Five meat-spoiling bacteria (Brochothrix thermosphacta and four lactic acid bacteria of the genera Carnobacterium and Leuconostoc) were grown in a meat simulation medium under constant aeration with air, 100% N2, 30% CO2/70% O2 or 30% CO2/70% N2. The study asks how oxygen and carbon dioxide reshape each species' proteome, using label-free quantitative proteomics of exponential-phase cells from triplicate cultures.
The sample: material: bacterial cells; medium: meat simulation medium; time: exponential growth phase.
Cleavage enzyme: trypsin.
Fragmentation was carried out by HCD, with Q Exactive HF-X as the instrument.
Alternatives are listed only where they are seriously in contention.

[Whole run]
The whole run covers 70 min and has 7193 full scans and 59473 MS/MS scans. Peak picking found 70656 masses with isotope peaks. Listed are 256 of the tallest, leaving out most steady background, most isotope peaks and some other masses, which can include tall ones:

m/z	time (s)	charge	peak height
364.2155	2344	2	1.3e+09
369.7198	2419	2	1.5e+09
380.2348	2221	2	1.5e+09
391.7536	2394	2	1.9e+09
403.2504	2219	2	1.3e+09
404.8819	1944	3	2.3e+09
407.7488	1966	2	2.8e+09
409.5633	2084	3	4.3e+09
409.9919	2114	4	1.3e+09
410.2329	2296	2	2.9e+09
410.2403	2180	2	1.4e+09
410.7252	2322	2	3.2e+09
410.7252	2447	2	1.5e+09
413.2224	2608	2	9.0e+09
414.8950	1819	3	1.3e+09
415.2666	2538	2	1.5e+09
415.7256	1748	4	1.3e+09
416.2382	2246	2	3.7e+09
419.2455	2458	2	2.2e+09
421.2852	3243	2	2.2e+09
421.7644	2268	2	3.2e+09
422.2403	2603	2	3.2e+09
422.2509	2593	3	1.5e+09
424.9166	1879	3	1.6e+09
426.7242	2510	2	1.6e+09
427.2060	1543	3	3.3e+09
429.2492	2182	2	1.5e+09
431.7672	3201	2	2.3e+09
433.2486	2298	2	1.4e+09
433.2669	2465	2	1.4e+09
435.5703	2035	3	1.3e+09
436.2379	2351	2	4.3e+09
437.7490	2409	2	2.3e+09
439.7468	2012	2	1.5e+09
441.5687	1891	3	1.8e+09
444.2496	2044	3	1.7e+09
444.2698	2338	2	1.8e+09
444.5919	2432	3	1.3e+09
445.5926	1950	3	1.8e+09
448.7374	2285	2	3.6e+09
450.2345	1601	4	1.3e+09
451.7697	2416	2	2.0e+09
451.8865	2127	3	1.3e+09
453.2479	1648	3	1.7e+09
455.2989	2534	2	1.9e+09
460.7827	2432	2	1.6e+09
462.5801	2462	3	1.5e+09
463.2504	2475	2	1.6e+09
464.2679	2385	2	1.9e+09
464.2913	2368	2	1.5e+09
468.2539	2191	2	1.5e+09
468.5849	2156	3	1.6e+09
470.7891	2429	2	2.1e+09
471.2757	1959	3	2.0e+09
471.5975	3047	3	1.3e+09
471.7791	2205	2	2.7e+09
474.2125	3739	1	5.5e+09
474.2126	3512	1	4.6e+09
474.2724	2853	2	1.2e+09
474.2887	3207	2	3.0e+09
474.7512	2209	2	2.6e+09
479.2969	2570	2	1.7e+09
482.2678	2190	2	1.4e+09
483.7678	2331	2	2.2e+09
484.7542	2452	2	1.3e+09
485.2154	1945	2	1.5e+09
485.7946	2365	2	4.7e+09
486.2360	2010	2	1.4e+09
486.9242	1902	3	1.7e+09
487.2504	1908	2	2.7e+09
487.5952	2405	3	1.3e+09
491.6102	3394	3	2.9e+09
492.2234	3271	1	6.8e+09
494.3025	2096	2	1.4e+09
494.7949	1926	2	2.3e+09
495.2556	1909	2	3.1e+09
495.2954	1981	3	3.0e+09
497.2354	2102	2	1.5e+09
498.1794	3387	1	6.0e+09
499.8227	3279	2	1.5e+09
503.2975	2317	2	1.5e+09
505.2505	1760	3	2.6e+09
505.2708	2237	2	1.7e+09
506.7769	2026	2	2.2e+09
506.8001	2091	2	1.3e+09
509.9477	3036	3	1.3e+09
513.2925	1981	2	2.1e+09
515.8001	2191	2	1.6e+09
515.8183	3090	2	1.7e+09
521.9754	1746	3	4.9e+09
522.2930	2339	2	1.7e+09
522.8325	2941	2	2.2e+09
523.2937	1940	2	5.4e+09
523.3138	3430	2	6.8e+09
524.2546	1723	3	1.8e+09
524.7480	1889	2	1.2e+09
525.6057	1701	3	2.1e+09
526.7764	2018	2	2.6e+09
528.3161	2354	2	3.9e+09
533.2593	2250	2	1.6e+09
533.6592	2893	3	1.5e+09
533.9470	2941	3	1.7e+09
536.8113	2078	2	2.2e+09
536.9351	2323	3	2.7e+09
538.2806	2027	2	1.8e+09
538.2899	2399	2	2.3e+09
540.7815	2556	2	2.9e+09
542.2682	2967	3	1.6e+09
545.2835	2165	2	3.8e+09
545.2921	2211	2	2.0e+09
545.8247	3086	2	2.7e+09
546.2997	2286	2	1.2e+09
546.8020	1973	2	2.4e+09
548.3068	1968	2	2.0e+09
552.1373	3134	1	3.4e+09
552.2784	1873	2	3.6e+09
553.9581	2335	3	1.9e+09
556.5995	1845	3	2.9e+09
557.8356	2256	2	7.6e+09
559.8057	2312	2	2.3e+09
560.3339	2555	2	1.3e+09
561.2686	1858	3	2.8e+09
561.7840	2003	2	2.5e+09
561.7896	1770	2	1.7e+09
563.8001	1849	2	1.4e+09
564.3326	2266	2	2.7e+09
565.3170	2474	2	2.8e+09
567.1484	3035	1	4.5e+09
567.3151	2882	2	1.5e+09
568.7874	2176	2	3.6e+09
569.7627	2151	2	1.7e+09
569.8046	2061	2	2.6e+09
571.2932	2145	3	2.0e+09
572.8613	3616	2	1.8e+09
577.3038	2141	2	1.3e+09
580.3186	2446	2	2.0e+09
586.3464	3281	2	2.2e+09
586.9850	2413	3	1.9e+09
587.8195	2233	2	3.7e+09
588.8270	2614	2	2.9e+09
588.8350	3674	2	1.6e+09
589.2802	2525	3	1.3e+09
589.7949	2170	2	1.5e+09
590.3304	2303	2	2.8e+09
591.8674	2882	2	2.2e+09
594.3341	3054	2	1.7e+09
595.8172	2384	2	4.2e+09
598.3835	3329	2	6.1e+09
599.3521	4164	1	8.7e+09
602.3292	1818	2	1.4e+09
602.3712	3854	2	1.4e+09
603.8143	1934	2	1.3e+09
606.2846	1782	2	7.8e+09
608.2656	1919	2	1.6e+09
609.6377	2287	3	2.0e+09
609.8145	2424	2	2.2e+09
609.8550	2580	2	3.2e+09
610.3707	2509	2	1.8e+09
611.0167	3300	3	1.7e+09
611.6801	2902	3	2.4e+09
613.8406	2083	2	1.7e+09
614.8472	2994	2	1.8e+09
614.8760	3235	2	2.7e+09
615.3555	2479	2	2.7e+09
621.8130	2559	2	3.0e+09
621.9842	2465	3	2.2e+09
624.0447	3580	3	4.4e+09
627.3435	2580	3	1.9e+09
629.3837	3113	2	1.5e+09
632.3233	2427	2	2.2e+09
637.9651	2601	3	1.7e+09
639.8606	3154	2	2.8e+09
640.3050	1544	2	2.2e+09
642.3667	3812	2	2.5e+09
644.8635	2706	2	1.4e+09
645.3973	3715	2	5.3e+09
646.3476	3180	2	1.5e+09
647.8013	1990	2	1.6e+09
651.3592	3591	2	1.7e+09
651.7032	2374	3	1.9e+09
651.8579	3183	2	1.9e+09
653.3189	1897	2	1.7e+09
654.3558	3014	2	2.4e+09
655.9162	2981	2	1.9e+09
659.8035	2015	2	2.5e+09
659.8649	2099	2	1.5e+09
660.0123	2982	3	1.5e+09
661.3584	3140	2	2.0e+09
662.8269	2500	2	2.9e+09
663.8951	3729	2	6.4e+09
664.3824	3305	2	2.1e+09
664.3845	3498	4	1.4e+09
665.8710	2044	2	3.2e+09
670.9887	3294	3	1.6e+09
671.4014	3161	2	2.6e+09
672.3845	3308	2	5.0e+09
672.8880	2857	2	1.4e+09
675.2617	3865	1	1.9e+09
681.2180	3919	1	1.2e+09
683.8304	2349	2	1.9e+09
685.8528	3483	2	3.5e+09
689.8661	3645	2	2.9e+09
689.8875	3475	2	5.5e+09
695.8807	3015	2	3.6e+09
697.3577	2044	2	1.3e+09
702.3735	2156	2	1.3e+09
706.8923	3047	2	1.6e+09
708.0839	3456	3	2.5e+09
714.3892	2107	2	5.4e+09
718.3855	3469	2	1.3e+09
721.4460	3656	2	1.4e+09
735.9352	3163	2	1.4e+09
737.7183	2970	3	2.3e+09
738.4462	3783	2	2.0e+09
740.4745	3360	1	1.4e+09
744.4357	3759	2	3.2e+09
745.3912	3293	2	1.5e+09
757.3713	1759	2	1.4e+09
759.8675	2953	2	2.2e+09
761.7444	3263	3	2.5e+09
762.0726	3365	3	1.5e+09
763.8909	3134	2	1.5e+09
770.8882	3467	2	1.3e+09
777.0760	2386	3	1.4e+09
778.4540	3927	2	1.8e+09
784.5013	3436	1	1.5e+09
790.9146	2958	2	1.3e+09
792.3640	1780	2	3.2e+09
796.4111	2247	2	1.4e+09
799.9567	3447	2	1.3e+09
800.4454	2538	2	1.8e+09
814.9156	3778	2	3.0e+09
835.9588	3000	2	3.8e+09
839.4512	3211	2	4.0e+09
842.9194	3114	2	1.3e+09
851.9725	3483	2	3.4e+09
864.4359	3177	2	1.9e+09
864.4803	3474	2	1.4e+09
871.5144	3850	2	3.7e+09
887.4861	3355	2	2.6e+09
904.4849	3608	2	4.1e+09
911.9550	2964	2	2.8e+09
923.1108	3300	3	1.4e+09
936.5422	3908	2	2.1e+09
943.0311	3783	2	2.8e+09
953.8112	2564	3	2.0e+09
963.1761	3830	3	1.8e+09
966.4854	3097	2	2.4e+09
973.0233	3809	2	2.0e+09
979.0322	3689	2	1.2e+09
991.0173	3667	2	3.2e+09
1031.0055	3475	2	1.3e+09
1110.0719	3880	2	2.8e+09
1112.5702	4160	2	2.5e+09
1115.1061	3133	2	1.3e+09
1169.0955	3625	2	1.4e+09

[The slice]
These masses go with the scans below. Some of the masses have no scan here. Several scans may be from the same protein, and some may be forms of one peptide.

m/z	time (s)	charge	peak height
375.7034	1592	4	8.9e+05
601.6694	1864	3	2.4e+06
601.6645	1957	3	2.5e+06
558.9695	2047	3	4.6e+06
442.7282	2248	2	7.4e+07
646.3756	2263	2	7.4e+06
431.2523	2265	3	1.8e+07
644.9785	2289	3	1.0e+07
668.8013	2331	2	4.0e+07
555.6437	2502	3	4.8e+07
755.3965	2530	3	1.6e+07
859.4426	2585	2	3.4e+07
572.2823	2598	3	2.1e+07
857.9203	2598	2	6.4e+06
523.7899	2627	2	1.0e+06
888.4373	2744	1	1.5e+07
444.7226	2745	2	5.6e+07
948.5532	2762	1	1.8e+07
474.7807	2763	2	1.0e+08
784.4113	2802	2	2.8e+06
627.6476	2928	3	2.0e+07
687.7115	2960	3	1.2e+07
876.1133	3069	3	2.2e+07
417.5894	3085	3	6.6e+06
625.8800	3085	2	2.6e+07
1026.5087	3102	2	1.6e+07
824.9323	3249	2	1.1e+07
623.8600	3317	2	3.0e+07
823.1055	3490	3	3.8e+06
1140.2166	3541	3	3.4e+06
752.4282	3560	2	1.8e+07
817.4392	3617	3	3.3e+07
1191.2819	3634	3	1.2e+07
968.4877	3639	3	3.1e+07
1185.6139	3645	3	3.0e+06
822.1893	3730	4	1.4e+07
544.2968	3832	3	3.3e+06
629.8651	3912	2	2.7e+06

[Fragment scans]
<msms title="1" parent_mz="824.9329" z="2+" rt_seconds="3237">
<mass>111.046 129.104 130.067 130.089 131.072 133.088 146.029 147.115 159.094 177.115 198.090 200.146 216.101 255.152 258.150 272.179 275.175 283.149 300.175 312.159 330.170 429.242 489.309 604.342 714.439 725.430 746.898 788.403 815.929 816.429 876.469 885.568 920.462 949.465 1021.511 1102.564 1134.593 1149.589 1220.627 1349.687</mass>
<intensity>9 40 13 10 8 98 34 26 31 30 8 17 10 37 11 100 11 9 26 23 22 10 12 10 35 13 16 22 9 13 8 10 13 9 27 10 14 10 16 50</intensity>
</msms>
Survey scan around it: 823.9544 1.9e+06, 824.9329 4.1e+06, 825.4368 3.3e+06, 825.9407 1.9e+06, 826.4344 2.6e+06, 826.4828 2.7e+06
Interpreted peaks: 147.115: y1 +K; 949.465: y8; 1149.589: y10 +TV; 1220.627: y11 +A; 330.170: b3 +DTI; 429.242: b4 +V; 129.104: y1-H2O; 130.089: y1-NH3; 312.159: b3-H2O; 815.929: p-H2O(2+); 816.429: p-H2O(2+) iso1
Putative peptide: DTIVATVM[Oxidation]SNLGFHK
Match probability: 90%
Source protein: Phosphoglucosamine mutase (glmM, A0A2R7ZWE5)

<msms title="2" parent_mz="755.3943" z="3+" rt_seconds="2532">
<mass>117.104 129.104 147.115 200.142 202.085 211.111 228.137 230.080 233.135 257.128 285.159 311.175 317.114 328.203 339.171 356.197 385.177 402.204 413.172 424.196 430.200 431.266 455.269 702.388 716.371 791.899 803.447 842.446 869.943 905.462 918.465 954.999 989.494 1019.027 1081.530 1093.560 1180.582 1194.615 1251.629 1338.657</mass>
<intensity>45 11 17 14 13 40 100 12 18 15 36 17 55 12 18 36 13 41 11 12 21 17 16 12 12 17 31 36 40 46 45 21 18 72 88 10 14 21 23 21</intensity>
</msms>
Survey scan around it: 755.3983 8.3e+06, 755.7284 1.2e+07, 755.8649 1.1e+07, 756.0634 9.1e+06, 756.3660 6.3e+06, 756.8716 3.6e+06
Interpreted peaks: 147.115: y1 +K; 431.266: y4 +NGI; 842.446: y8; 1093.560: y10 +HN; 1180.582: y11 +S; 1251.629: y12 +A; 1338.657: y13 +S; 791.899: y15(2+) +MI; 869.943: y17(2+) +GV; 905.462: y18(2+) +A; 954.999: y19(2+) +V; 1019.027: y21(2+) +GA; 228.137: b2 +VQ; 285.159: b3 +G; 356.197: b4 +A; 455.269: b5 +V; 129.104: y1-H2O; 211.111: b2-NH3; 339.171: b4-NH3; 200.142: a2; 328.203: a4; 202.085: int. DN-CO; 230.080: int. DN; 257.128: int. QGA
Putative peptide: VQGAVAGVMISASHNPAQDNGIK
Match probability: 99%
Source protein: Phosphoglucosamine mutase (glmM, A0A2R7ZWE5)

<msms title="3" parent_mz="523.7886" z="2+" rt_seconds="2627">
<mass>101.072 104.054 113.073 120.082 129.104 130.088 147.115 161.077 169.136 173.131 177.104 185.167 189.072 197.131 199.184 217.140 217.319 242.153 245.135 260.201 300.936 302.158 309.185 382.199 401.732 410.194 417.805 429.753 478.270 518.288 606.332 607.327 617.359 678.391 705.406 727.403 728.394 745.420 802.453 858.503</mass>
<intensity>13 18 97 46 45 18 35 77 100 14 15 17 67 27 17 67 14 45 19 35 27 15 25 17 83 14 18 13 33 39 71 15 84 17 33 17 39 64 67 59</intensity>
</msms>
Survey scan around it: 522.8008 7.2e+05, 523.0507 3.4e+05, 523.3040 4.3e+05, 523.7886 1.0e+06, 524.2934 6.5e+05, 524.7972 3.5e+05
Interpreted peaks: 147.115: y1 +K; 260.201: y2 +L; 518.288: y4 +EE; 617.359: y5 +V; 309.185: y5(2+); 745.420: y6 +Q; 858.503: y7 +L; 429.753: y7(2+); 189.072: b2 +GM; 302.158: b3 +L; 129.104: y1-H2O; 130.088: y1-NH3; 727.403: y6-H2O; 728.394: y6-NH3; 161.077: a2; 101.072: Imm-Q; 104.054: Imm-M
Putative peptide: GMLQVEELK
Match probability: 99%
Source protein: Ribonuclease Z (rnz, A0A2R8A0D5)

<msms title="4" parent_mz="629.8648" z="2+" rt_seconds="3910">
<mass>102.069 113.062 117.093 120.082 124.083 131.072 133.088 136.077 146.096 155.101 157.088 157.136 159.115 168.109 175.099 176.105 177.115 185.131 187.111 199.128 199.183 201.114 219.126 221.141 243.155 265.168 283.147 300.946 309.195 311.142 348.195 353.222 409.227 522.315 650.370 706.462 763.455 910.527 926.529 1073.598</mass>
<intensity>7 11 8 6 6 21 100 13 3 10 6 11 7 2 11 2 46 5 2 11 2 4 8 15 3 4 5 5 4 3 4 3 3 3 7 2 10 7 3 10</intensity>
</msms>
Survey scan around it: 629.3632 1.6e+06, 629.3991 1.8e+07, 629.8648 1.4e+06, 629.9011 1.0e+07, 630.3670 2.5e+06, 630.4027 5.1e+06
Interpreted peaks: -
Putative peptide: not identified

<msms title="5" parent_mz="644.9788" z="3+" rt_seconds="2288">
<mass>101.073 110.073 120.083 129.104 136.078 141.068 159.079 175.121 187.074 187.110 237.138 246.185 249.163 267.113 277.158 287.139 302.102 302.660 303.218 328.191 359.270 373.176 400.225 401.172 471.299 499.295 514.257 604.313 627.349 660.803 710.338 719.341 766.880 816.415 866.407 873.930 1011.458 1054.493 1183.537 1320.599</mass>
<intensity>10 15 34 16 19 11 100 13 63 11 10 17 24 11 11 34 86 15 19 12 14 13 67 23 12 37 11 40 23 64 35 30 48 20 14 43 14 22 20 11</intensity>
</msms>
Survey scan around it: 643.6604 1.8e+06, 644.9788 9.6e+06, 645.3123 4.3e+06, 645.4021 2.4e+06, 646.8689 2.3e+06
Interpreted peaks: 303.218: y2 +RK; 604.313: y5 +GED; 302.660: y5(2+); 719.341: y6 +D; 866.407: y7 +F; 1054.493: y9 +ST; 1183.537: y10 +E; 1320.599: y11 +H; 660.803: y11(2+); 710.338: y12(2+) +V; 766.880: y13(2+) +L; 816.415: y14(2+) +V; 873.930: y15(2+) +D; 187.074: b2 +DA; 302.102: b3 +D; 401.172: b4 +V; 514.257: b5 +L; 129.104: y1-H2O; 159.079: a2; 373.176: a4; 237.138: int. VH; 267.113: int. HE; 328.191: int. DVL; 110.073: Imm-H; 120.083: Imm-F
Putative peptide: DADVLVHESTFDGEDRK
Match probability: 99%
Source protein: Ribonuclease Z (rnz, A0A2R8A0D5)

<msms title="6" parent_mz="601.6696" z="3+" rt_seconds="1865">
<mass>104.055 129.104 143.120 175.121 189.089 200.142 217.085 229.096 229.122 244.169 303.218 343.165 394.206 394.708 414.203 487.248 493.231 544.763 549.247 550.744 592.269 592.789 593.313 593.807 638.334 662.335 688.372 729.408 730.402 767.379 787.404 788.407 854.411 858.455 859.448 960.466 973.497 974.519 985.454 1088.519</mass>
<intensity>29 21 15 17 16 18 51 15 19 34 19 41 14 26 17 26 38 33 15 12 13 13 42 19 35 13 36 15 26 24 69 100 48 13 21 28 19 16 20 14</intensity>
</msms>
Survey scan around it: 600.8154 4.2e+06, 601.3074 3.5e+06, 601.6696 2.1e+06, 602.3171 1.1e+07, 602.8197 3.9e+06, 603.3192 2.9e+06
Interpreted peaks: 729.408: b7; 858.455: b8 +E
Putative peptide: KGETVTLENGQVVDGKK as its M+1 isotope
Match probability: 35%
Lower-ranked matches: none of these (65%)
Source protein: Ribonuclease Z (rnz, A0A2R8A0D5), if the peptide is right

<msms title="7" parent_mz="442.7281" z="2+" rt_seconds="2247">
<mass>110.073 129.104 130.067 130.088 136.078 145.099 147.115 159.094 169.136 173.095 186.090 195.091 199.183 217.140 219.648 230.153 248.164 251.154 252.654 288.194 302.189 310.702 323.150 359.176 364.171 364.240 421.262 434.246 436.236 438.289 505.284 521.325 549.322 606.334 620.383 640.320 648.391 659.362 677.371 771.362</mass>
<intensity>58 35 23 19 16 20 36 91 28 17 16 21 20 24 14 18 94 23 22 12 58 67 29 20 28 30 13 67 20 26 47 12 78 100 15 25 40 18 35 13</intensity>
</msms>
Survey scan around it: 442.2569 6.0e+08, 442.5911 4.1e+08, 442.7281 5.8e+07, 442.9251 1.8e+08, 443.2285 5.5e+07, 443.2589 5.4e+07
Interpreted peaks: 147.115: y1 +K; 364.171: y3 +C[Carbamidomethyl]G; 640.320: y5 +YI; 771.362: y6 +M; 130.088: y1-NH3; 217.140: a2; 136.078: Imm-Y
Putative peptide: IMYIC[Carbamidomethyl]GK
Match probability: 90%
Source protein: Phosphoglucosamine mutase (glmM, A0A2R7ZWE5)

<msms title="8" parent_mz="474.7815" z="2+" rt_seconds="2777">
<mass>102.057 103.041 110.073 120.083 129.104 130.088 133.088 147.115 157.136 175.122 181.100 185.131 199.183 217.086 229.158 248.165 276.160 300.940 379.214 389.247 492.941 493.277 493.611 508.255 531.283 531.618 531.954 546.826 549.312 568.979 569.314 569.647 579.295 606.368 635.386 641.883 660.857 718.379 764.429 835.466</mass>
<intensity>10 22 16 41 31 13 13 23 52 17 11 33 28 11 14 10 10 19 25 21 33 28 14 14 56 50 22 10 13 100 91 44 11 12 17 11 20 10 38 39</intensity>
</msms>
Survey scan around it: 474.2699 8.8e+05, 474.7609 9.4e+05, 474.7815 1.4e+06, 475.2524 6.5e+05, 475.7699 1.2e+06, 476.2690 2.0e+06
Interpreted peaks: 147.115: y1 +K; 276.160: y2 +E; 389.247: y3 +L; 635.386: y5 +FV; 764.429: y6 +E; 835.466: y7 +A; 185.131: b2 +LA; 129.104: y1-H2O; 130.088: y1-NH3; 157.136: a2; 102.057: Imm-E; 120.083: Imm-F
Putative peptide: LAEFVLEK
Match probability: 99%
Source protein: Phosphoglucosamine mutase (glmM, A0A2R7ZWE5)

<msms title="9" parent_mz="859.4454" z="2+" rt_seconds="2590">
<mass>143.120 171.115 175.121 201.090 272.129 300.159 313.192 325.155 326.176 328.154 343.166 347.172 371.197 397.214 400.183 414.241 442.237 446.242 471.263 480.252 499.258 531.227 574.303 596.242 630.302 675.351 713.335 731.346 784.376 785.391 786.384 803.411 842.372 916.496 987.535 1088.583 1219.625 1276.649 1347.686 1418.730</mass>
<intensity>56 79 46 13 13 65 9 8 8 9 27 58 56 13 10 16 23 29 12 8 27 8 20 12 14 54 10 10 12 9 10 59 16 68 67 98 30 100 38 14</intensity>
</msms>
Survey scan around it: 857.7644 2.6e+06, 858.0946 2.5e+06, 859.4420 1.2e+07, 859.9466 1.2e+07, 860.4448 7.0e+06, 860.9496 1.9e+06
Interpreted peaks: 175.121: y1 +R; 347.172: y3 +GD; 446.242: y4 +V; 574.303: y5 +Q; 675.351: y6 +T; 803.411: y7 +Q; 916.496: y8 +L; 987.535: y9 +A; 1088.583: y10 +T; 1219.625: y11 +M; 1276.649: y12 +G; 1347.686: y13 +A; 1418.730: y14 +A; 171.115: b2 +AV; 300.159: b3 +E; 371.197: b4 +A; 442.237: b5 +A; 499.258: b6 +G; 630.302: b7 +M; 731.346: b8 +T; 786.384: y7-NH3; 713.335: b8-H2O; 784.376: b9-H2O; 143.120: a2; 414.241: a5; 471.263: a6; 201.090: int. EA; 272.129: int. EAA; 313.192: int. ALQ
Putative peptide: AVEAAGMTALQTQVGDR
Match probability: 99%
Source protein: Phosphoglucosamine mutase (glmM, A0A2R7ZWE5)

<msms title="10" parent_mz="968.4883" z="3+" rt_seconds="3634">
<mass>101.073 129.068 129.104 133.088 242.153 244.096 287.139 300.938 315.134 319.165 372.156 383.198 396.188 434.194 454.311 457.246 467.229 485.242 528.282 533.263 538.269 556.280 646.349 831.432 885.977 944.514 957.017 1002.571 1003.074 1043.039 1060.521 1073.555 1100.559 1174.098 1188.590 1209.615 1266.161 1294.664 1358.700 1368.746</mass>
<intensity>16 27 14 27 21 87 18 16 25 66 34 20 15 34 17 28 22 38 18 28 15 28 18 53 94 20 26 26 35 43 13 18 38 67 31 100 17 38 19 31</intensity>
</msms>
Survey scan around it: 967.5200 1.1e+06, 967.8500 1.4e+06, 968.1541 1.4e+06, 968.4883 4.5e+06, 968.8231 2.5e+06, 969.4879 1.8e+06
Interpreted peaks: 319.165: y3 +GDK; 434.194: y4 +D; 533.263: y5 +V; 646.349: y6 +I; 831.432: y8 +GQ; 944.514: y9 +L; 1073.555: y10 +E; 1188.590: y11 +D; 1358.700: y13 +AV; 957.017: y18(2+); 1043.039: y20(2+) +GD; 1100.559: y21(2+) +D; 1174.098: y22(2+) +F; 1209.615: y23(2+) +A; 1266.161: y24(2+) +L; 1294.664: y25(2+) +G; 129.068: b2 +GA; 244.096: b3 +D; 315.134: b4 +A; 372.156: b5 +G; 485.242: b6 +L; 556.280: b7 +A; 129.104: y1-H2O; 528.282: y10-H2O(2+); 467.229: b6-H2O; 538.269: b7-H2O; 101.073: a2; 287.139: a4; 457.246: a6; 242.153: int. QI
Putative peptide: GADAGLAFDGDGDRIIAVDELGQIVDGDK as its M+1 isotope
Match probability: 99%
Source protein: Phosphoglucosamine mutase (glmM, A0A2R7ZWE5)

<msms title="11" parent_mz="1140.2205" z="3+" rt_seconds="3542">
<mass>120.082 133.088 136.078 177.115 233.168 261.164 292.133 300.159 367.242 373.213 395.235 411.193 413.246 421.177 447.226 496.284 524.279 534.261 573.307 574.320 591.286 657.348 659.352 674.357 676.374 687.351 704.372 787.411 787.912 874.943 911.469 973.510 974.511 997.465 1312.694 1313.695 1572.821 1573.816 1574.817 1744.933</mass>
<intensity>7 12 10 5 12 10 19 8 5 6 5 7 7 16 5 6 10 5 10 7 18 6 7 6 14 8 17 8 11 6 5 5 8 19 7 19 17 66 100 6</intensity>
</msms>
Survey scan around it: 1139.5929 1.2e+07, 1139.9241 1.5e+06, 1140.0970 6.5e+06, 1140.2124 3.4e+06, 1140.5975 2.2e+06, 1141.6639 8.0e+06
Interpreted peaks: 373.213: y3 +PEK; 911.469: y9; 874.943: y17(2+); 261.164: b2 +LF; 447.226: b4 +AD; 233.168: a2; 120.082: Imm-F
Putative peptide: LFADLETDFDVMGNTPNGININDGVGSTHPEK as its M+1 isotope
Match probability: 55%
Lower-ranked matches: none of these (45%)
Source protein: Phosphoglucosamine mutase (glmM, A0A2R7ZWE5), if the peptide is right

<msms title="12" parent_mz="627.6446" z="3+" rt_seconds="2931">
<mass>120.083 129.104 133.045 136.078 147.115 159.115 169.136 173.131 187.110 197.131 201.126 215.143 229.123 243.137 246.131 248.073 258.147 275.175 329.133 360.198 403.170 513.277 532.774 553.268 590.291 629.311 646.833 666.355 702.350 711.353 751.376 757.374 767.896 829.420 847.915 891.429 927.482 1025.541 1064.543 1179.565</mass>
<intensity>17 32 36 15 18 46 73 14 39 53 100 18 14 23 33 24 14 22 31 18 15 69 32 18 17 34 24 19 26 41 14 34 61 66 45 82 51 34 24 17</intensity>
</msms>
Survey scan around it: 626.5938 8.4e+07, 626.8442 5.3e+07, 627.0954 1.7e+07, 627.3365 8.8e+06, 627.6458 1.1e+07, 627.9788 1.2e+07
Interpreted peaks: 629.311: y5; 757.374: y6 +Q; 927.482: y8 +GI; 1064.543: y9 +H; 532.774: y9(2+); 1179.565: y10 +D; 590.291: y10(2+); 646.833: y11(2+) +L; 711.353: y12(2+) +E; 767.896: y13(2+) +L; 847.915: y14(2+) +C[Carbamidomethyl]; 891.429: y15(2+) +S; 187.110: b2 +VS; 329.133: b3-H2O; 159.115: a2; 215.143: int. LE-CO; 243.137: int. LE; 248.073: int. SC[Carbamidomethyl]; 403.170: int. C[Carbamidomethyl]LE; 120.083: Imm-F; 133.045: Imm-C(cam); 136.078: Imm-Y
Putative peptide: VSC[Carbamidomethyl]LELDHGIQSFGYR
Match probability: 99%
Source protein: Ribonuclease Z (rnz, A0A2R8A0D5)
Likely co-fragmented peptide: DIPVYLYDQK/2 at m/z 627.33, with 147.115: y1; 229.123: b2; 275.175: y2; 553.268: y4; 666.355: y5; 829.420: y6; 1025.541: y8

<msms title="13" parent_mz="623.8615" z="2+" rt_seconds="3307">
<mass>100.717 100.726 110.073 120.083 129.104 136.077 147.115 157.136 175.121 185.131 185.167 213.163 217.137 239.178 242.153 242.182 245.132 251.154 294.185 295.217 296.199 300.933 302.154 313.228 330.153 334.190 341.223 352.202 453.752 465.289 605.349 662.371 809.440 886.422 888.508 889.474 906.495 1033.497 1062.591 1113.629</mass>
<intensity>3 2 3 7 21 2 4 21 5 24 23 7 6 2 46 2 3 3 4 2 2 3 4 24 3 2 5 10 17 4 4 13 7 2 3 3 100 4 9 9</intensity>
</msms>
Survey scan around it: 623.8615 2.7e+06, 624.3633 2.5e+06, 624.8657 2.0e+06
Interpreted peaks: 175.121: y1 +R; 605.349: y5; 662.371: y6 +G; 809.440: y7 +F; 906.495: y8 +P; 453.752: y8(2+); 1062.591: y10 +GV; 185.131: b2 +AI; 242.153: b3 +G; 341.223: b4 +V; 889.474: y8-NH3; 157.136: a2; 313.228: a4; 217.137: int. PF-CO; 245.132: int. PF; 302.154: int. PFG; 120.083: Imm-F; 136.077: Imm-Y
Putative peptide: AIGVPFGPLYGR
Match probability: 99%
Source protein: Ribonuclease Z (rnz, A0A2R8A0D5)

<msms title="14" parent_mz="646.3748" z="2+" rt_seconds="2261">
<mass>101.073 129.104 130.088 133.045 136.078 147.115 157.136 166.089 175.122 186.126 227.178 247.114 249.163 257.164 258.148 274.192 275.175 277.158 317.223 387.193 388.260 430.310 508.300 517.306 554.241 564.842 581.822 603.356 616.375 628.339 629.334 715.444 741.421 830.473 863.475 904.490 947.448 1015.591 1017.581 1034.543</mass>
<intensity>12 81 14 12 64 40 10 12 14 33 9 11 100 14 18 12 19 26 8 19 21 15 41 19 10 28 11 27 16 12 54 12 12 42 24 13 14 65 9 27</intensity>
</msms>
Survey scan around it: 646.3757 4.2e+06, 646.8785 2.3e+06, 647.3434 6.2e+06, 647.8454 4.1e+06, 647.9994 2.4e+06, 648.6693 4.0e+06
Interpreted peaks: 147.115: y1 +K; 275.175: y2 +Q; 388.260: y3 +L; 517.306: y4 +E; 616.375: y5 +V; 715.444: y6 +V; 830.473: y7 +D; 1015.591: y9 +GK; 508.300: y9(2+); 564.842: y10(2+) +L; 277.158: b2 +YL; 904.490: b8; 1017.581: b9 +L; 129.104: y1-H2O; 130.088: y1-NH3; 257.164: y2-H2O; 258.148: y2-NH3; 249.163: a2; 186.126: int. GK; 101.073: Imm-Q; 136.078: Imm-Y
Putative peptide: YLGKDVVELQK
Match probability: 99%
Source protein: Ribonuclease Z (rnz, A0A2R8A0D5)

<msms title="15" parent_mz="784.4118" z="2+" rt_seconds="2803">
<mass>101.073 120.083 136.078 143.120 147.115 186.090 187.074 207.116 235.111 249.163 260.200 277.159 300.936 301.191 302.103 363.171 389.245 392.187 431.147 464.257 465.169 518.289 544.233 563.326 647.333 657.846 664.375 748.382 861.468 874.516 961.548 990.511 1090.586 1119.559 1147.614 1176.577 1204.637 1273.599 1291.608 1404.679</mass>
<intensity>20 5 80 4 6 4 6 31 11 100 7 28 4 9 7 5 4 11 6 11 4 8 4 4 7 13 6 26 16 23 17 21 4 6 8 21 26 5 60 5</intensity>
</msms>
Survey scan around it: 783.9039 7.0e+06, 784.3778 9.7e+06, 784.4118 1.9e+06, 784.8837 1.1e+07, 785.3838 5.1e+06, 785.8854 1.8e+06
Interpreted peaks: 147.115: y1 +K; 301.191: y3 +GP; 464.257: y4 +Y; 563.326: y5 +V; 664.375: y6 +T; 874.516: y8 +PL; 961.548: y9 +S; 1090.586: y10 +E; 1147.614: y11 +G; 1204.637: y12 +G; 235.111: b2 +SF; 363.171: b3 +Q; 657.846: y13-H2O(2+); 207.116: a2; 186.090: int. QG; 187.074: int. GE; 101.073: Imm-Q; 120.083: Imm-F; 136.078: Imm-Y
Putative peptide: SFQGGESPLTVYGPK as its M+1 isotope
Match probability: 90%
Source protein: Ribonuclease Z (rnz, A0A2R8A0D5)

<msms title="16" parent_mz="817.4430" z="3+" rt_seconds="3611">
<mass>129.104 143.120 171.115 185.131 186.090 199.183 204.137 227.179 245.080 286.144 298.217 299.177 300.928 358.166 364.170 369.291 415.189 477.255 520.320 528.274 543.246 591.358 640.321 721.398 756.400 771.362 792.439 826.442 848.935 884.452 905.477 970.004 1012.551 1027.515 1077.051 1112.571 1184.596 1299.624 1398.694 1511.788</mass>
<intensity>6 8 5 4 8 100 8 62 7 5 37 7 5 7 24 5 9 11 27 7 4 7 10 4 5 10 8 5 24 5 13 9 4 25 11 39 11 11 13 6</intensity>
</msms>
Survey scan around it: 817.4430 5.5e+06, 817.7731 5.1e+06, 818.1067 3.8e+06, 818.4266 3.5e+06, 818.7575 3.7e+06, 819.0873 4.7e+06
Relative to scan 7, this peptide measures about 1565.87 Da heavier. The peaks in common include scan 7's y3, y5 and y6.
Interpreted peaks: 204.137: y2 +GK; 364.170: y3 +C[Carbamidomethyl]; 477.255: y4 +I; 640.321: y5 +Y; 771.362: y6 +M; 884.452: y7 +I; 1012.551: y8 +K; 1184.596: y10 +GD; 1299.624: y11 +D; 1398.694: y12 +V; 1511.788: y13 +I; 756.400: y13(2+); 848.935: y15(2+) +GQ; 905.477: y16(2+) +L; 970.004: y17(2+) +E; 1027.515: y18(2+) +D; 1077.051: y19(2+) +V; 1112.571: y20(2+) +A; 227.179: b2 +II; 298.217: b3 +A; 129.104: y1-H2O; 199.183: a2; 143.120: int. AV-CO; 171.115: int. AV; 185.131: int. IA; 186.090: int. GQ; 245.080: int. DE; 286.144: int. AVD; 299.177: int. LGQ; 358.166: int. DEL; 415.189: int. AVDE
Putative peptide: IIAVDELGQIVDGDKIMYIC[Carbamidomethyl]GK
Match probability: 99%
Source protein: Phosphoglucosamine mutase (glmM, A0A2R7ZWE5)

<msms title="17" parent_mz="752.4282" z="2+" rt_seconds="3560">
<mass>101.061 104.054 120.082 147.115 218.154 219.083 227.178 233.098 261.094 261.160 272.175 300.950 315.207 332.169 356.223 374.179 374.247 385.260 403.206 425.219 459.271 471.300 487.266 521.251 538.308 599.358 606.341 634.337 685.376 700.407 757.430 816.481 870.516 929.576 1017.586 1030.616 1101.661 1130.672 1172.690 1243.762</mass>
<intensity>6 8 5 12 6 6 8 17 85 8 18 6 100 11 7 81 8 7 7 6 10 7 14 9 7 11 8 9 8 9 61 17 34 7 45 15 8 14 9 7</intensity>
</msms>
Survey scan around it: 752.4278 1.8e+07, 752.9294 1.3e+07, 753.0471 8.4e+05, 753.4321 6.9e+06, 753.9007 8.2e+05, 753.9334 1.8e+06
Interpreted peaks: 147.115: y1 +K; 218.154: y2 +A; 315.207: y3 +P; 471.300: y5 +GV; 599.358: y7 +GA; 700.407: y8 +T; 757.430: y9 +G; 870.516: y10 +L; 1017.586: y11 +F; 1130.672: y12 +L; 1243.762: y13 +L; 261.094: b2 +ME; 374.179: b3 +L; 487.266: b4 +L; 634.337: b5 +F; 233.098: a2; 459.271: a4; 606.341: a5; 227.178: int. LL; 356.223: int. ELL; 374.247: int. LLF; 104.054: Imm-M; 120.082: Imm-F
Putative peptide: MELLFLGTGAGVPAK
Match probability: 99%
Source protein: Ribonuclease Z (rnz, A0A2R8A0D5)
Likely co-fragmented peptide: AIM[Oxidation]AATLGNLFIPR/2 at m/z 752.43, with 272.175: y2; 332.169: b3; 385.260: y3; 403.206: b4; 816.481: y7; 1030.616: y9; 1101.661: y10; 1172.690: y11

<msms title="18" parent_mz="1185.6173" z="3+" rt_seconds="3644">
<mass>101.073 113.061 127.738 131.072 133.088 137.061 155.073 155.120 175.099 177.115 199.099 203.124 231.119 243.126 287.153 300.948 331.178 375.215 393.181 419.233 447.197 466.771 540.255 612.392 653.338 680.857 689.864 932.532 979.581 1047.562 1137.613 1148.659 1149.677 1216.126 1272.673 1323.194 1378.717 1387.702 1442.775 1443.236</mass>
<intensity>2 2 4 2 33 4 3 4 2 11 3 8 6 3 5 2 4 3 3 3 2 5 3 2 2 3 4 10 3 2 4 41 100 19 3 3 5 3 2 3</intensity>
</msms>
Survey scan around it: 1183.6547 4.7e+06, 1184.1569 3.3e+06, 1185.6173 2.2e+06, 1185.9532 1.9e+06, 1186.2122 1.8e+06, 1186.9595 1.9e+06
Interpreted peaks: 612.392: y5; 393.181: b3 +YTQ; 540.255: b4 +F; 653.338: b5 +L; 1137.613: y12-NH3; 1378.717: y27-H2O(2+); 1442.775: y28-H2O(2+); 1443.236: y28-NH3(2+); 101.073: Imm-Q
Putative peptide: YTQFLQQTIPADLSGLHVC[Carbamidomethyl]LDGANGATAPLLNR
Match probability: 60%
Lower-ranked matches: none of these (40%)
Source protein: a variant or close relative of Phosphoglucosamine mutase (glmM, A0A2R7ZWE5), if the peptide is right

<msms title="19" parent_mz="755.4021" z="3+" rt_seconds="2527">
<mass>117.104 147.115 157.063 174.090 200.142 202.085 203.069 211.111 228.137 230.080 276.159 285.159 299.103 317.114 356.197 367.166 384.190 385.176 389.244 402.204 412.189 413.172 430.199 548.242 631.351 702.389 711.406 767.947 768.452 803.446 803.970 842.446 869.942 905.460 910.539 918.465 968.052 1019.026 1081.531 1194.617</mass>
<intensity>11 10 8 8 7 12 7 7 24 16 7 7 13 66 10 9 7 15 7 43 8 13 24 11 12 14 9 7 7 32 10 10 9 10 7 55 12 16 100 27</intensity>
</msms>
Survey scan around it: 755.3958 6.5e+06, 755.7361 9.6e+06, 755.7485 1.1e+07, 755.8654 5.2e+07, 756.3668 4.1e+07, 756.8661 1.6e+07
The same precursor as scan 2 and at about the same time. Recurring here: scan 2's b2, b3, b4, y1, y8, y17(2+), y18(2+) and y21(2+).
Interpreted peaks: 147.115: y1 +K; 842.446: y8; 869.942: y17(2+); 905.460: y18(2+) +A; 1019.026: y21(2+) +GAV; 228.137: b2 +VQ; 285.159: b3 +G; 356.197: b4 +A; 211.111: b2-NH3; 200.142: a2
Putative peptide: VQGAVAGVMISASHNPAQDNGIK
Match probability: 90%
Source protein: Phosphoglucosamine mutase (glmM, A0A2R7ZWE5)

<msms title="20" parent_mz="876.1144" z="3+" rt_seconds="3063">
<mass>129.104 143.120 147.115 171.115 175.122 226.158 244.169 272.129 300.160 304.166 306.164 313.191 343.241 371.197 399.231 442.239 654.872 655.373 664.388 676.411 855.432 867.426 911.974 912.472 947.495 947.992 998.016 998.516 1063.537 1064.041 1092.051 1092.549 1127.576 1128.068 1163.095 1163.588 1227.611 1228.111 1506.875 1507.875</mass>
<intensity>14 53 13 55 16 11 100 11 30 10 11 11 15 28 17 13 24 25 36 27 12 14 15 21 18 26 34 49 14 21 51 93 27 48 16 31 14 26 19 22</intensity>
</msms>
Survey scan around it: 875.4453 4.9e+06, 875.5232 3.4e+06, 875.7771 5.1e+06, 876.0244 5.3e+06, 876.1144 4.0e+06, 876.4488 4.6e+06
Interpreted peaks: 175.122: y1 +R; 306.164: y2 +M; 855.432: y14(2+); 911.974: y15(2+) +L; 947.495: y16(2+) +A; 998.016: y17(2+) +T; 1063.537: y18(2+) +M; 1092.051: y19(2+) +G; 1127.576: y20(2+) +A; 1163.095: y21(2+) +A; 1227.611: y22(2+) +E; 171.115: b2 +AV; 300.160: b3 +E; 371.197: b4 +A; 442.239: b5 +A; 143.120: a2; 272.129: int. EAA; 313.191: int. ALQ; 912.472: y15(2+) iso1; 947.992: y16(2+) iso1; 998.516: y17(2+) iso1; 1064.041: y18(2+) iso1; 1092.549: y19(2+) iso1; 1128.068: y20(2+) iso1; 1163.588: y21(2+) iso1; 1228.111: y22(2+) iso1
Putative peptide: AVEAAGMTALQTQVGDRYVVEEMR as its M+2 isotope
Match probability: 90%
Source protein: Phosphoglucosamine mutase (glmM, A0A2R7ZWE5)

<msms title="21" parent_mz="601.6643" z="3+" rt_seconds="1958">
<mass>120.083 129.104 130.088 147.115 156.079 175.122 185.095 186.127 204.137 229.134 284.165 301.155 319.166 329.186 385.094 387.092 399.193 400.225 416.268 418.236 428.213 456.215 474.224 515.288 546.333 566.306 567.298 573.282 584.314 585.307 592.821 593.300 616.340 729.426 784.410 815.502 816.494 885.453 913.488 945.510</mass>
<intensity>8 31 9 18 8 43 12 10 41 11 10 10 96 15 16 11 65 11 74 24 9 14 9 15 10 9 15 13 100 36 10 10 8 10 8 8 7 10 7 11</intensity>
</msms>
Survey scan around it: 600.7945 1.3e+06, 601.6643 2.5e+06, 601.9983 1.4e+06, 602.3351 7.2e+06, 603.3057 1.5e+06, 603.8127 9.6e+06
Interpreted peaks: 147.115: y1 +K; 546.333: y5; 945.510: y9; 186.127: b2 +KG; 515.288: b5 +ETV; 616.340: b6 +T; 729.426: b7 +L; 129.104: y1-H2O; 130.088: y1-NH3; 399.193: b4-NH3; 301.155: int. DGK; 400.225: int. VDGK
Putative peptide: KGETVTLEN[Deamidated]GQVVDGKK
Match probability: 80%
Lower-ranked matches: none of these (20%)
Source protein: Ribonuclease Z (rnz, A0A2R8A0D5), if the peptide is right

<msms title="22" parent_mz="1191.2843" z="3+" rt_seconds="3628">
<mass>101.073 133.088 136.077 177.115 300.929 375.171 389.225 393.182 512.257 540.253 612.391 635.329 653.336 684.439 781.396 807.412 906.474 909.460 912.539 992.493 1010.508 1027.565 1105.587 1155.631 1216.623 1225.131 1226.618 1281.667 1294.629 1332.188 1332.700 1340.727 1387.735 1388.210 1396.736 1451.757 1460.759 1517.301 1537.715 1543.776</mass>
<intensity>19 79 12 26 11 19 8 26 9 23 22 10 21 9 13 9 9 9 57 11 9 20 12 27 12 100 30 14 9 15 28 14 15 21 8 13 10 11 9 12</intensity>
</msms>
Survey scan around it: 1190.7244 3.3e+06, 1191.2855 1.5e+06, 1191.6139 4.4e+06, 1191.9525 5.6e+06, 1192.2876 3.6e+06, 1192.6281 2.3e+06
Interpreted peaks: 612.391: y5; 912.539: y9; 1027.565: y10 +N[Deamidated]; 1155.631: y12 +GA; 1543.776: y15 +C[Carbamidomethyl]LD; 1225.131: y24(2+); 1281.667: y25(2+) +I; 1332.188: y26(2+) +T; 393.182: b3 +YTQ; 540.253: b4 +F; 653.336: b5 +L; 781.396: b6 +Q; 909.460: b7 +Q; 1010.508: b8 +T; 1216.623: y24-NH3(2+); 1451.757: y28-NH3(2+); 375.171: b3-H2O; 635.329: b5-H2O; 992.493: b8-H2O; 1105.587: b9-H2O; 512.257: a4; 389.225: int. QFL; 101.073: Imm-Q; 136.077: Imm-Y; 1332.700: y26(2+) iso1
Putative peptide: YTQFLQQTIPSDLSGLHVC[Carbamidomethyl]LDGAN[Deamidated]GATAPLLNR
Match probability: 90%
Source protein: Phosphoglucosamine mutase (glmM, A0A2R7ZWE5)

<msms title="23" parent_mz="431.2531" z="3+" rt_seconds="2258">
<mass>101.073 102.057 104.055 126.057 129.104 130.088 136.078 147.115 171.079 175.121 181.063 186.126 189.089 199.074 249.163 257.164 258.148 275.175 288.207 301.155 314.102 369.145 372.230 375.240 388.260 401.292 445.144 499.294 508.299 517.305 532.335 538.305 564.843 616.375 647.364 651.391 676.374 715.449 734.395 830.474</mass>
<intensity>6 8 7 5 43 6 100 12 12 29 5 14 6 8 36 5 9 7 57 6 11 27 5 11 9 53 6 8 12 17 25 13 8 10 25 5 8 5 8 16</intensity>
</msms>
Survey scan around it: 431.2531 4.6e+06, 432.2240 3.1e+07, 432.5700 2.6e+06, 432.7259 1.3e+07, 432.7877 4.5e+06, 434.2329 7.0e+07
The same neutral mass as scan 14, at another charge and at about the same time. Shared peaks include that scan's y2, y3, y4, y5, y6, y7, y9(2+) and y10(2+).
Interpreted peaks: 147.115: y1 +K; 275.175: y2 +Q; 388.260: y3 +L; 517.305: y4 +E; 616.375: y5 +V; 715.449: y6 +V; 830.474: y7 +D; 508.299: y9(2+) +GK; 564.843: y10(2+) +L; 676.374: b6; 129.104: y1-H2O; 130.088: y1-NH3; 257.164: y2-H2O; 258.148: y2-NH3; 499.294: y4-H2O; 249.163: a2; 301.155: int. GKD; 101.073: Imm-Q; 102.057: Imm-E; 136.078: Imm-Y
Putative peptide: YLGKDVVELQK
Match probability: 99%
Source protein: Ribonuclease Z (rnz, A0A2R8A0D5)
Likely co-fragmented peptide: ESDMILR/2 at m/z 432.22, with 175.121: y1; 288.207: y2; 401.292: y3; 532.335: y4; 647.364: y5; 734.395: y6

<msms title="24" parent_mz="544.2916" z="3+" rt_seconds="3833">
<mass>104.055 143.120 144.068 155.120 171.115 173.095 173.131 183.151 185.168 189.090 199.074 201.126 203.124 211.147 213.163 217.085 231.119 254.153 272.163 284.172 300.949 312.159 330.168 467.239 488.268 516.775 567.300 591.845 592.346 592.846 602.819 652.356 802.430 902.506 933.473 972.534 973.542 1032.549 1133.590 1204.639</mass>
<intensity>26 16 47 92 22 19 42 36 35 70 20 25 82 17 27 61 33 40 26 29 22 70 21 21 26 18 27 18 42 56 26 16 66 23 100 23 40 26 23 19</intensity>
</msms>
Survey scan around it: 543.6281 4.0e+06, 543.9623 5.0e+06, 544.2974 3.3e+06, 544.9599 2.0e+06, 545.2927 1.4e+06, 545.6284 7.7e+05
Interpreted peaks: 284.172: y2 +HK; 488.268: y4 +GF; 802.430: y7 +SNL; 217.085: b2 +DT; 330.168: b3 +I; 199.074: b2-H2O; 312.159: b3-H2O; 189.090: a2; 254.153: int. VAT[Dehydrated]; 104.055: Imm-M
Putative peptide: DTIVAT[Dehydrated]VM[Oxidation]SNLGFHK
Match probability: 35%
Lower-ranked matches: none of these (65%)
Source protein: Phosphoglucosamine mutase (glmM, A0A2R7ZWE5), if the peptide is right

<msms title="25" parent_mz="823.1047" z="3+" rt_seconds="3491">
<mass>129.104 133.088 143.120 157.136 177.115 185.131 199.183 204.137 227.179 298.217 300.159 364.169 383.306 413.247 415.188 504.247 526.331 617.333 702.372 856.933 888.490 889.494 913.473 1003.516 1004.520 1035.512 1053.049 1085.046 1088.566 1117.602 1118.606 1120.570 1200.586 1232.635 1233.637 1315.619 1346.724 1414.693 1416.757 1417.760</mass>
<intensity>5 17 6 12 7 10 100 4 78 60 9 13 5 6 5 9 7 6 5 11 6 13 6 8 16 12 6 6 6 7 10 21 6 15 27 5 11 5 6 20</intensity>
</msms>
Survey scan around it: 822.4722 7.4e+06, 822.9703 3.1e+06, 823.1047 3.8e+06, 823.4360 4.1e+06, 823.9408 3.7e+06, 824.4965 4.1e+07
Interpreted peaks: 204.137: y2 +GK; 364.169: y3 +C[Carbamidomethyl]; 1200.586: y10; 1315.619: y11 +D; 1414.693: y12 +V; 856.933: y15(2+) +GQI; 913.473: y16(2+) +L; 1035.512: y18(2+) +DE; 1085.046: y19(2+) +V; 1120.570: y20(2+) +A; 227.179: b2 +II; 298.217: b3 +A; 129.104: y1-H2O; 1003.516: y18-CH4SO(2+); 1053.049: y19-CH4SO(2+); 1088.566: y20-CH4SO(2+); 199.183: a2; 157.136: int. IA-CO; 185.131: int. IA; 300.159: int. ELG; 415.188: int. AVDE
Putative peptide: IIAVDELGQIVDGDKIM[Oxidation]YIC[Carbamidomethyl]GK as its M+1 isotope
Match probability: 90%
Source protein: Phosphoglucosamine mutase (glmM, A0A2R7ZWE5)

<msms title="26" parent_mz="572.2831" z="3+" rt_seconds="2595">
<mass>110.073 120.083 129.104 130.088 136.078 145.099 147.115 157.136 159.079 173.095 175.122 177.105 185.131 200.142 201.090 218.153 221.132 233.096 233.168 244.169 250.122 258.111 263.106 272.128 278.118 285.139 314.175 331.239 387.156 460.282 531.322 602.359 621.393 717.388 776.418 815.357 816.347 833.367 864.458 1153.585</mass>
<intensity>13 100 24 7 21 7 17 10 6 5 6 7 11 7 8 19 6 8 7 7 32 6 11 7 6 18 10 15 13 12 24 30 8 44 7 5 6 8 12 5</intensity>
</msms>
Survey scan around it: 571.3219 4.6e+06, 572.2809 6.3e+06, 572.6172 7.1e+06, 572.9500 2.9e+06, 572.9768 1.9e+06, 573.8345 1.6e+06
Interpreted peaks: 147.115: y1 +K; 218.153: y2 +A; 331.239: y3 +I; 460.282: y4 +E; 531.322: y5 +A; 602.359: y6 +A; 717.388: y7 +D; 864.458: y8 +F; 1153.585: y11 +STT; 278.118: b2 +NY; 129.104: y1-H2O; 130.088: y1-NH3; 200.142: y2-H2O; 833.367: b7-H2O; 250.122: a2; 157.136: int. IA-CO; 173.095: int. AE-CO; 185.131: int. IA; 201.090: int. AE; 258.111: int. DAA; 263.106: int. FD; 272.128: int. AAE; 285.139: int. FH; 314.175: int. AEI; 387.156: int. DAAE; 110.073: Imm-H; 120.083: Imm-F; 136.078: Imm-Y
Putative peptide: NYFHSTTFDAAEIAK
Match probability: 99%
Source protein: Ribonuclease Z (rnz, A0A2R8A0D5)

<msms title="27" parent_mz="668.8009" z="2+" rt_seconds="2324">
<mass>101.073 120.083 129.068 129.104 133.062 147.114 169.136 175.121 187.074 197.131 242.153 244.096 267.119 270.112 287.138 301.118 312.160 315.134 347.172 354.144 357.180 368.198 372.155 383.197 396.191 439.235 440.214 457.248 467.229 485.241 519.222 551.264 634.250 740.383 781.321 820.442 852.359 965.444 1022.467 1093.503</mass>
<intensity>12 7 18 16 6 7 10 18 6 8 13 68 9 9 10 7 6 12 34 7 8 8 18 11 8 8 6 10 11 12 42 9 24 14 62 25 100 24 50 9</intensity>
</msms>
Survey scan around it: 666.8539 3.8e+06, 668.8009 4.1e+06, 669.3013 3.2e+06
Interpreted peaks: 175.121: y1 +R; 347.172: y3 +GD; 519.222: y5 +GD; 634.250: y6 +D; 781.321: y7 +F; 852.359: y8 +A; 965.444: y9 +L; 1022.467: y10 +G; 1093.503: y11 +A; 129.068: b2 +GA; 244.096: b3 +D; 315.134: b4 +A; 372.155: b5 +G; 485.241: b6 +L; 354.144: b5-H2O; 467.229: b6-H2O; 101.073: a2; 287.138: a4; 457.248: a6; 187.074: int. AD; 242.153: int. AGL; 357.180: int. DAGL; 120.083: Imm-F
Putative peptide: GADAGLAFDGDGDR
Match probability: 99%
Source protein: Phosphoglucosamine mutase (glmM, A0A2R7ZWE5)

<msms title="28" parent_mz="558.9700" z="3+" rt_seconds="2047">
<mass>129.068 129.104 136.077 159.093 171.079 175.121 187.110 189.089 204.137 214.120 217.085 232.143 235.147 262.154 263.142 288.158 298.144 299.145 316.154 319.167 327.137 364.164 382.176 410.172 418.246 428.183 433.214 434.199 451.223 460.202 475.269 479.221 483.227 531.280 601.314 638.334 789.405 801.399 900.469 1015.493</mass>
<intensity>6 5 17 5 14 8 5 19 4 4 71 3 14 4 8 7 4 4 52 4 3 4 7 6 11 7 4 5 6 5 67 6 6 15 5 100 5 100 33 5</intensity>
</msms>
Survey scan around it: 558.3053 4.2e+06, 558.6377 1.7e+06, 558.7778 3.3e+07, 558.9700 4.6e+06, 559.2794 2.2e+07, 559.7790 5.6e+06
Interpreted peaks: -
Putative peptide: no confident match

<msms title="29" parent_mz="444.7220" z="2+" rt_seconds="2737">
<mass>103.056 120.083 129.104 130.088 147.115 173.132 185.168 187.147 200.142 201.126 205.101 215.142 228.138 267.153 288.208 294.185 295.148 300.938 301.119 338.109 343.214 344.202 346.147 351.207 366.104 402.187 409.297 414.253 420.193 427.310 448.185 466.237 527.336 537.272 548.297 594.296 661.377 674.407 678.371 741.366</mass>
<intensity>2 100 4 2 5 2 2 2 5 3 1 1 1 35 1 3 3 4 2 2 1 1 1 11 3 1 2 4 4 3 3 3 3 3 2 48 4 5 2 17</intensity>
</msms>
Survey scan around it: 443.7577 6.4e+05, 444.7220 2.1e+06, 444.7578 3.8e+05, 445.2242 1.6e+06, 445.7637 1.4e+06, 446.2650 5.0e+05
Interpreted peaks: 147.115: y1 +K; 294.185: y2 +F; 351.207: y3 +G; 466.237: y4 +D; 537.272: y5 +A; 594.296: y6 +G; 741.366: y7 +F; 295.148: b2 +FF; 129.104: y1-H2O; 130.088: y1-NH3; 267.153: a2; 205.101: int. FG; 301.119: int. GADG; 120.083: Imm-F
Putative peptide: FFGADGFK
Match probability: 99%
Source protein: Phosphoglucosamine mutase (glmM, A0A2R7ZWE5)

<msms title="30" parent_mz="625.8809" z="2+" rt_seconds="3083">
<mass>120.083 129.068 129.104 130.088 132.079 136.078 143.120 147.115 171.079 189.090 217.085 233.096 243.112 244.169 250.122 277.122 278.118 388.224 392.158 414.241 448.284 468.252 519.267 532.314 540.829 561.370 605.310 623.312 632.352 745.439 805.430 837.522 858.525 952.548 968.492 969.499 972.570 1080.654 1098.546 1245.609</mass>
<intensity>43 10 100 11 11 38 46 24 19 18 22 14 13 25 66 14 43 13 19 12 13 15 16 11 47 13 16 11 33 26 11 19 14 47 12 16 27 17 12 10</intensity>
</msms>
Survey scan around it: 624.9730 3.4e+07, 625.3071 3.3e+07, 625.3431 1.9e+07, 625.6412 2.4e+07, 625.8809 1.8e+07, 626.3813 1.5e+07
Interpreted peaks: 147.115: y1 +K; 448.284: y4 +TSL; 561.370: y5 +L; 837.522: y7 +YI; 952.548: y8 +D; 1080.654: y9 +K; 540.829: y9(2+); 414.241: b4; 129.104: y1-H2O; 130.088: y1-NH3; 532.314: y9-NH3(2+); 143.120: a2; 136.078: Imm-Y
Putative peptide: GIKDYILTSLK
Match probability: 99%
Source protein: Ribonuclease Z (rnz, A0A2R8A0D5)
Likely co-fragmented peptide: NYNLILMGSPK/2 at m/z 625.34, with 244.169: y2; 278.118: b2; 388.224: y4; 519.267: y5; 632.352: y6; 745.439: y7; 858.525: y8; 972.570: y9

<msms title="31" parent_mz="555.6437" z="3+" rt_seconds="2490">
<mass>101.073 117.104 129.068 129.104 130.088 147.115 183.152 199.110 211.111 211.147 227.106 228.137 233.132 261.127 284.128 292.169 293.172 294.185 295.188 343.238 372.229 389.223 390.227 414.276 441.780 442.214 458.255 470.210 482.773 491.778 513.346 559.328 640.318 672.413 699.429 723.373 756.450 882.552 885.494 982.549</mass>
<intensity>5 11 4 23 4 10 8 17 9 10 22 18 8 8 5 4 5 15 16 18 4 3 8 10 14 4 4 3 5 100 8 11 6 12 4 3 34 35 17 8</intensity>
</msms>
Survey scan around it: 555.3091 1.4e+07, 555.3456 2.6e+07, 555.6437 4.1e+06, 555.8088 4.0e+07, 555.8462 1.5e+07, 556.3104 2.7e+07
Interpreted peaks: 147.115: y1 +K; 372.229: y3 +PQ; 723.373: y6 +STY; 458.255: b4; 130.088: y1-NH3
Putative peptide: KLSELAAEVSTYPQK as its M+1 isotope
Match probability: 45%
Lower-ranked matches: none of these (55%)
Source protein: Phosphoglucosamine mutase (glmM, A0A2R7ZWE5), if the peptide is right

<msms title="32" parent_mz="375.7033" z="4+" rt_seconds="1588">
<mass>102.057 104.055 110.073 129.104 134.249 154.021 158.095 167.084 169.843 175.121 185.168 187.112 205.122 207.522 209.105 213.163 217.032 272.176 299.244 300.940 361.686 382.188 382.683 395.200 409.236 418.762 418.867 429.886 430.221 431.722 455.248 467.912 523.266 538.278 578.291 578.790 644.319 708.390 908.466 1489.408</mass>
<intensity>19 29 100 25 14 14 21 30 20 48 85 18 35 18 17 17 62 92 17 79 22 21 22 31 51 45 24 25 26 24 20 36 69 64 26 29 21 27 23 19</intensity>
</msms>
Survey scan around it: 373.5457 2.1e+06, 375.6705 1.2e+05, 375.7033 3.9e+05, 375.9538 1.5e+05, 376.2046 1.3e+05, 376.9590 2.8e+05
Interpreted peaks: 175.121: y1 +R; 272.176: y2 +P; 409.236: y3 +H; 205.122: y3(2+); 538.278: y4 +E; 708.390: y6 +GI; 908.466: y8 +AE; 523.266: y9(2+) +H; 644.319: y11(2+) +NQ; 429.886: y11(3+); 213.163: b2 +VL; 158.095: y1-NH3; 578.291: y10-H2O(2+); 578.790: y10-NH3(2+); 185.168: a2; 209.105: int. HA; 102.057: Imm-E; 110.073: Imm-H; 430.221: y11(3+) iso1
Putative peptide: VLNQHAEGIEHPR
Match probability: 99%
Source protein: Phosphoglucosamine mutase (glmM, A0A2R7ZWE5)

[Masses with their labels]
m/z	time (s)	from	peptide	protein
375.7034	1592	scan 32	VLNQHAEGIEHPR	glmM
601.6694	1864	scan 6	KGETVTLENGQVVDGKK as its M+1 isotope (only a guess)	rnz, if the peptide is right
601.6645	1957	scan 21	KGETVTLEN[Deamidated]GQVVDGKK (uncertain)	rnz, if the peptide is right
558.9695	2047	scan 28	unlabelled	-
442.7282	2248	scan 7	IMYIC[Carbamidomethyl]GK	glmM
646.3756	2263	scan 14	YLGKDVVELQK	rnz
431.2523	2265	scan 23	YLGKDVVELQK	rnz
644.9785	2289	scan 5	DADVLVHESTFDGEDRK	rnz
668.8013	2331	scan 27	GADAGLAFDGDGDR	glmM
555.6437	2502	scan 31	KLSELAAEVSTYPQK as its M+1 isotope (only a guess)	glmM, if the peptide is right
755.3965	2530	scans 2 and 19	VQGAVAGVMISASHNPAQDNGIK	glmM
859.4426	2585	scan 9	AVEAAGMTALQTQVGDR	glmM
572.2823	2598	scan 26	NYFHSTTFDAAEIAK	rnz
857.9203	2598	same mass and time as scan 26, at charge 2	NYFHSTTFDAAEIAK	rnz
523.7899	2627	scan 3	GMLQVEELK	rnz
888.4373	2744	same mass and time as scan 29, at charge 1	FFGADGFK	glmM
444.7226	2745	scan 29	FFGADGFK	glmM
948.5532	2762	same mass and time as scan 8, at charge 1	LAEFVLEK	glmM
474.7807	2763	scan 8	LAEFVLEK	glmM
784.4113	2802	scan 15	SFQGGESPLTVYGPK as its M+1 isotope	rnz
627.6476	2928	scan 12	VSC[Carbamidomethyl]LELDHGIQSFGYR	rnz
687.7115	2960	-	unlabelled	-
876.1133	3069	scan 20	AVEAAGMTALQTQVGDRYVVEEMR as its M+2 isotope	glmM
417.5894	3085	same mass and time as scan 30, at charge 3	GIKDYILTSLK	rnz
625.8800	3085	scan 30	GIKDYILTSLK	rnz
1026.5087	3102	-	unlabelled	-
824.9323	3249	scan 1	DTIVATVM[Oxidation]SNLGFHK	glmM
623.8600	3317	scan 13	AIGVPFGPLYGR	rnz
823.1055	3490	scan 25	IIAVDELGQIVDGDKIM[Oxidation]YIC[Carbamidomethyl]GK as its M+1 isotope	glmM
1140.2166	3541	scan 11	LFADLETDFDVMGNTPNGININDGVGSTHPEK as its M+1 isotope (uncertain)	glmM, if the peptide is right
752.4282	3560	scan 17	MELLFLGTGAGVPAK	rnz
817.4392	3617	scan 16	IIAVDELGQIVDGDKIMYIC[Carbamidomethyl]GK	glmM
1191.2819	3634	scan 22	YTQFLQQTIPSDLSGLHVC[Carbamidomethyl]LDGAN[Deamidated]GATAPLLNR	glmM
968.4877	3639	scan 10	GADAGLAFDGDGDRIIAVDELGQIVDGDK as its M+1 isotope	glmM
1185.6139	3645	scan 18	YTQFLQQTIPADLSGLHVC[Carbamidomethyl]LDGANGATAPLLNR (uncertain)	a variant or close relative of glmM, if the peptide is right
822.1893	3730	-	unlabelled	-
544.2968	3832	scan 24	DTIVAT[Dehydrated]VM[Oxidation]SNLGFHK (only a guess)	glmM, if the peptide is right
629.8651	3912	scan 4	unlabelled	-

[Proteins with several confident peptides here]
- Scans 1, 2, 7, 8, 9, 10, 16, 19, 20, 22, 25, 27, 29 and 32: 12 peptides of Phosphoglucosamine mutase (glmM, A0A2R7ZWE5). These scans cover residues 33-45, 91-121, 162-194, 227-270 and 281-319 of its 452 residues. Scans 11, 18, 24 and 31 may belong here too.
- Scans 3, 5, 12, 13, 14, 15, 17, 23, 26 and 30: 9 peptides of Ribonuclease Z (rnz, A0A2R8A0D5). These scans cover residues 1-15, 80-105, 134-149, 157-177, 225-241, 245-259 and 275-285 of its 312 residues. Scans 6 and 21 may belong here too.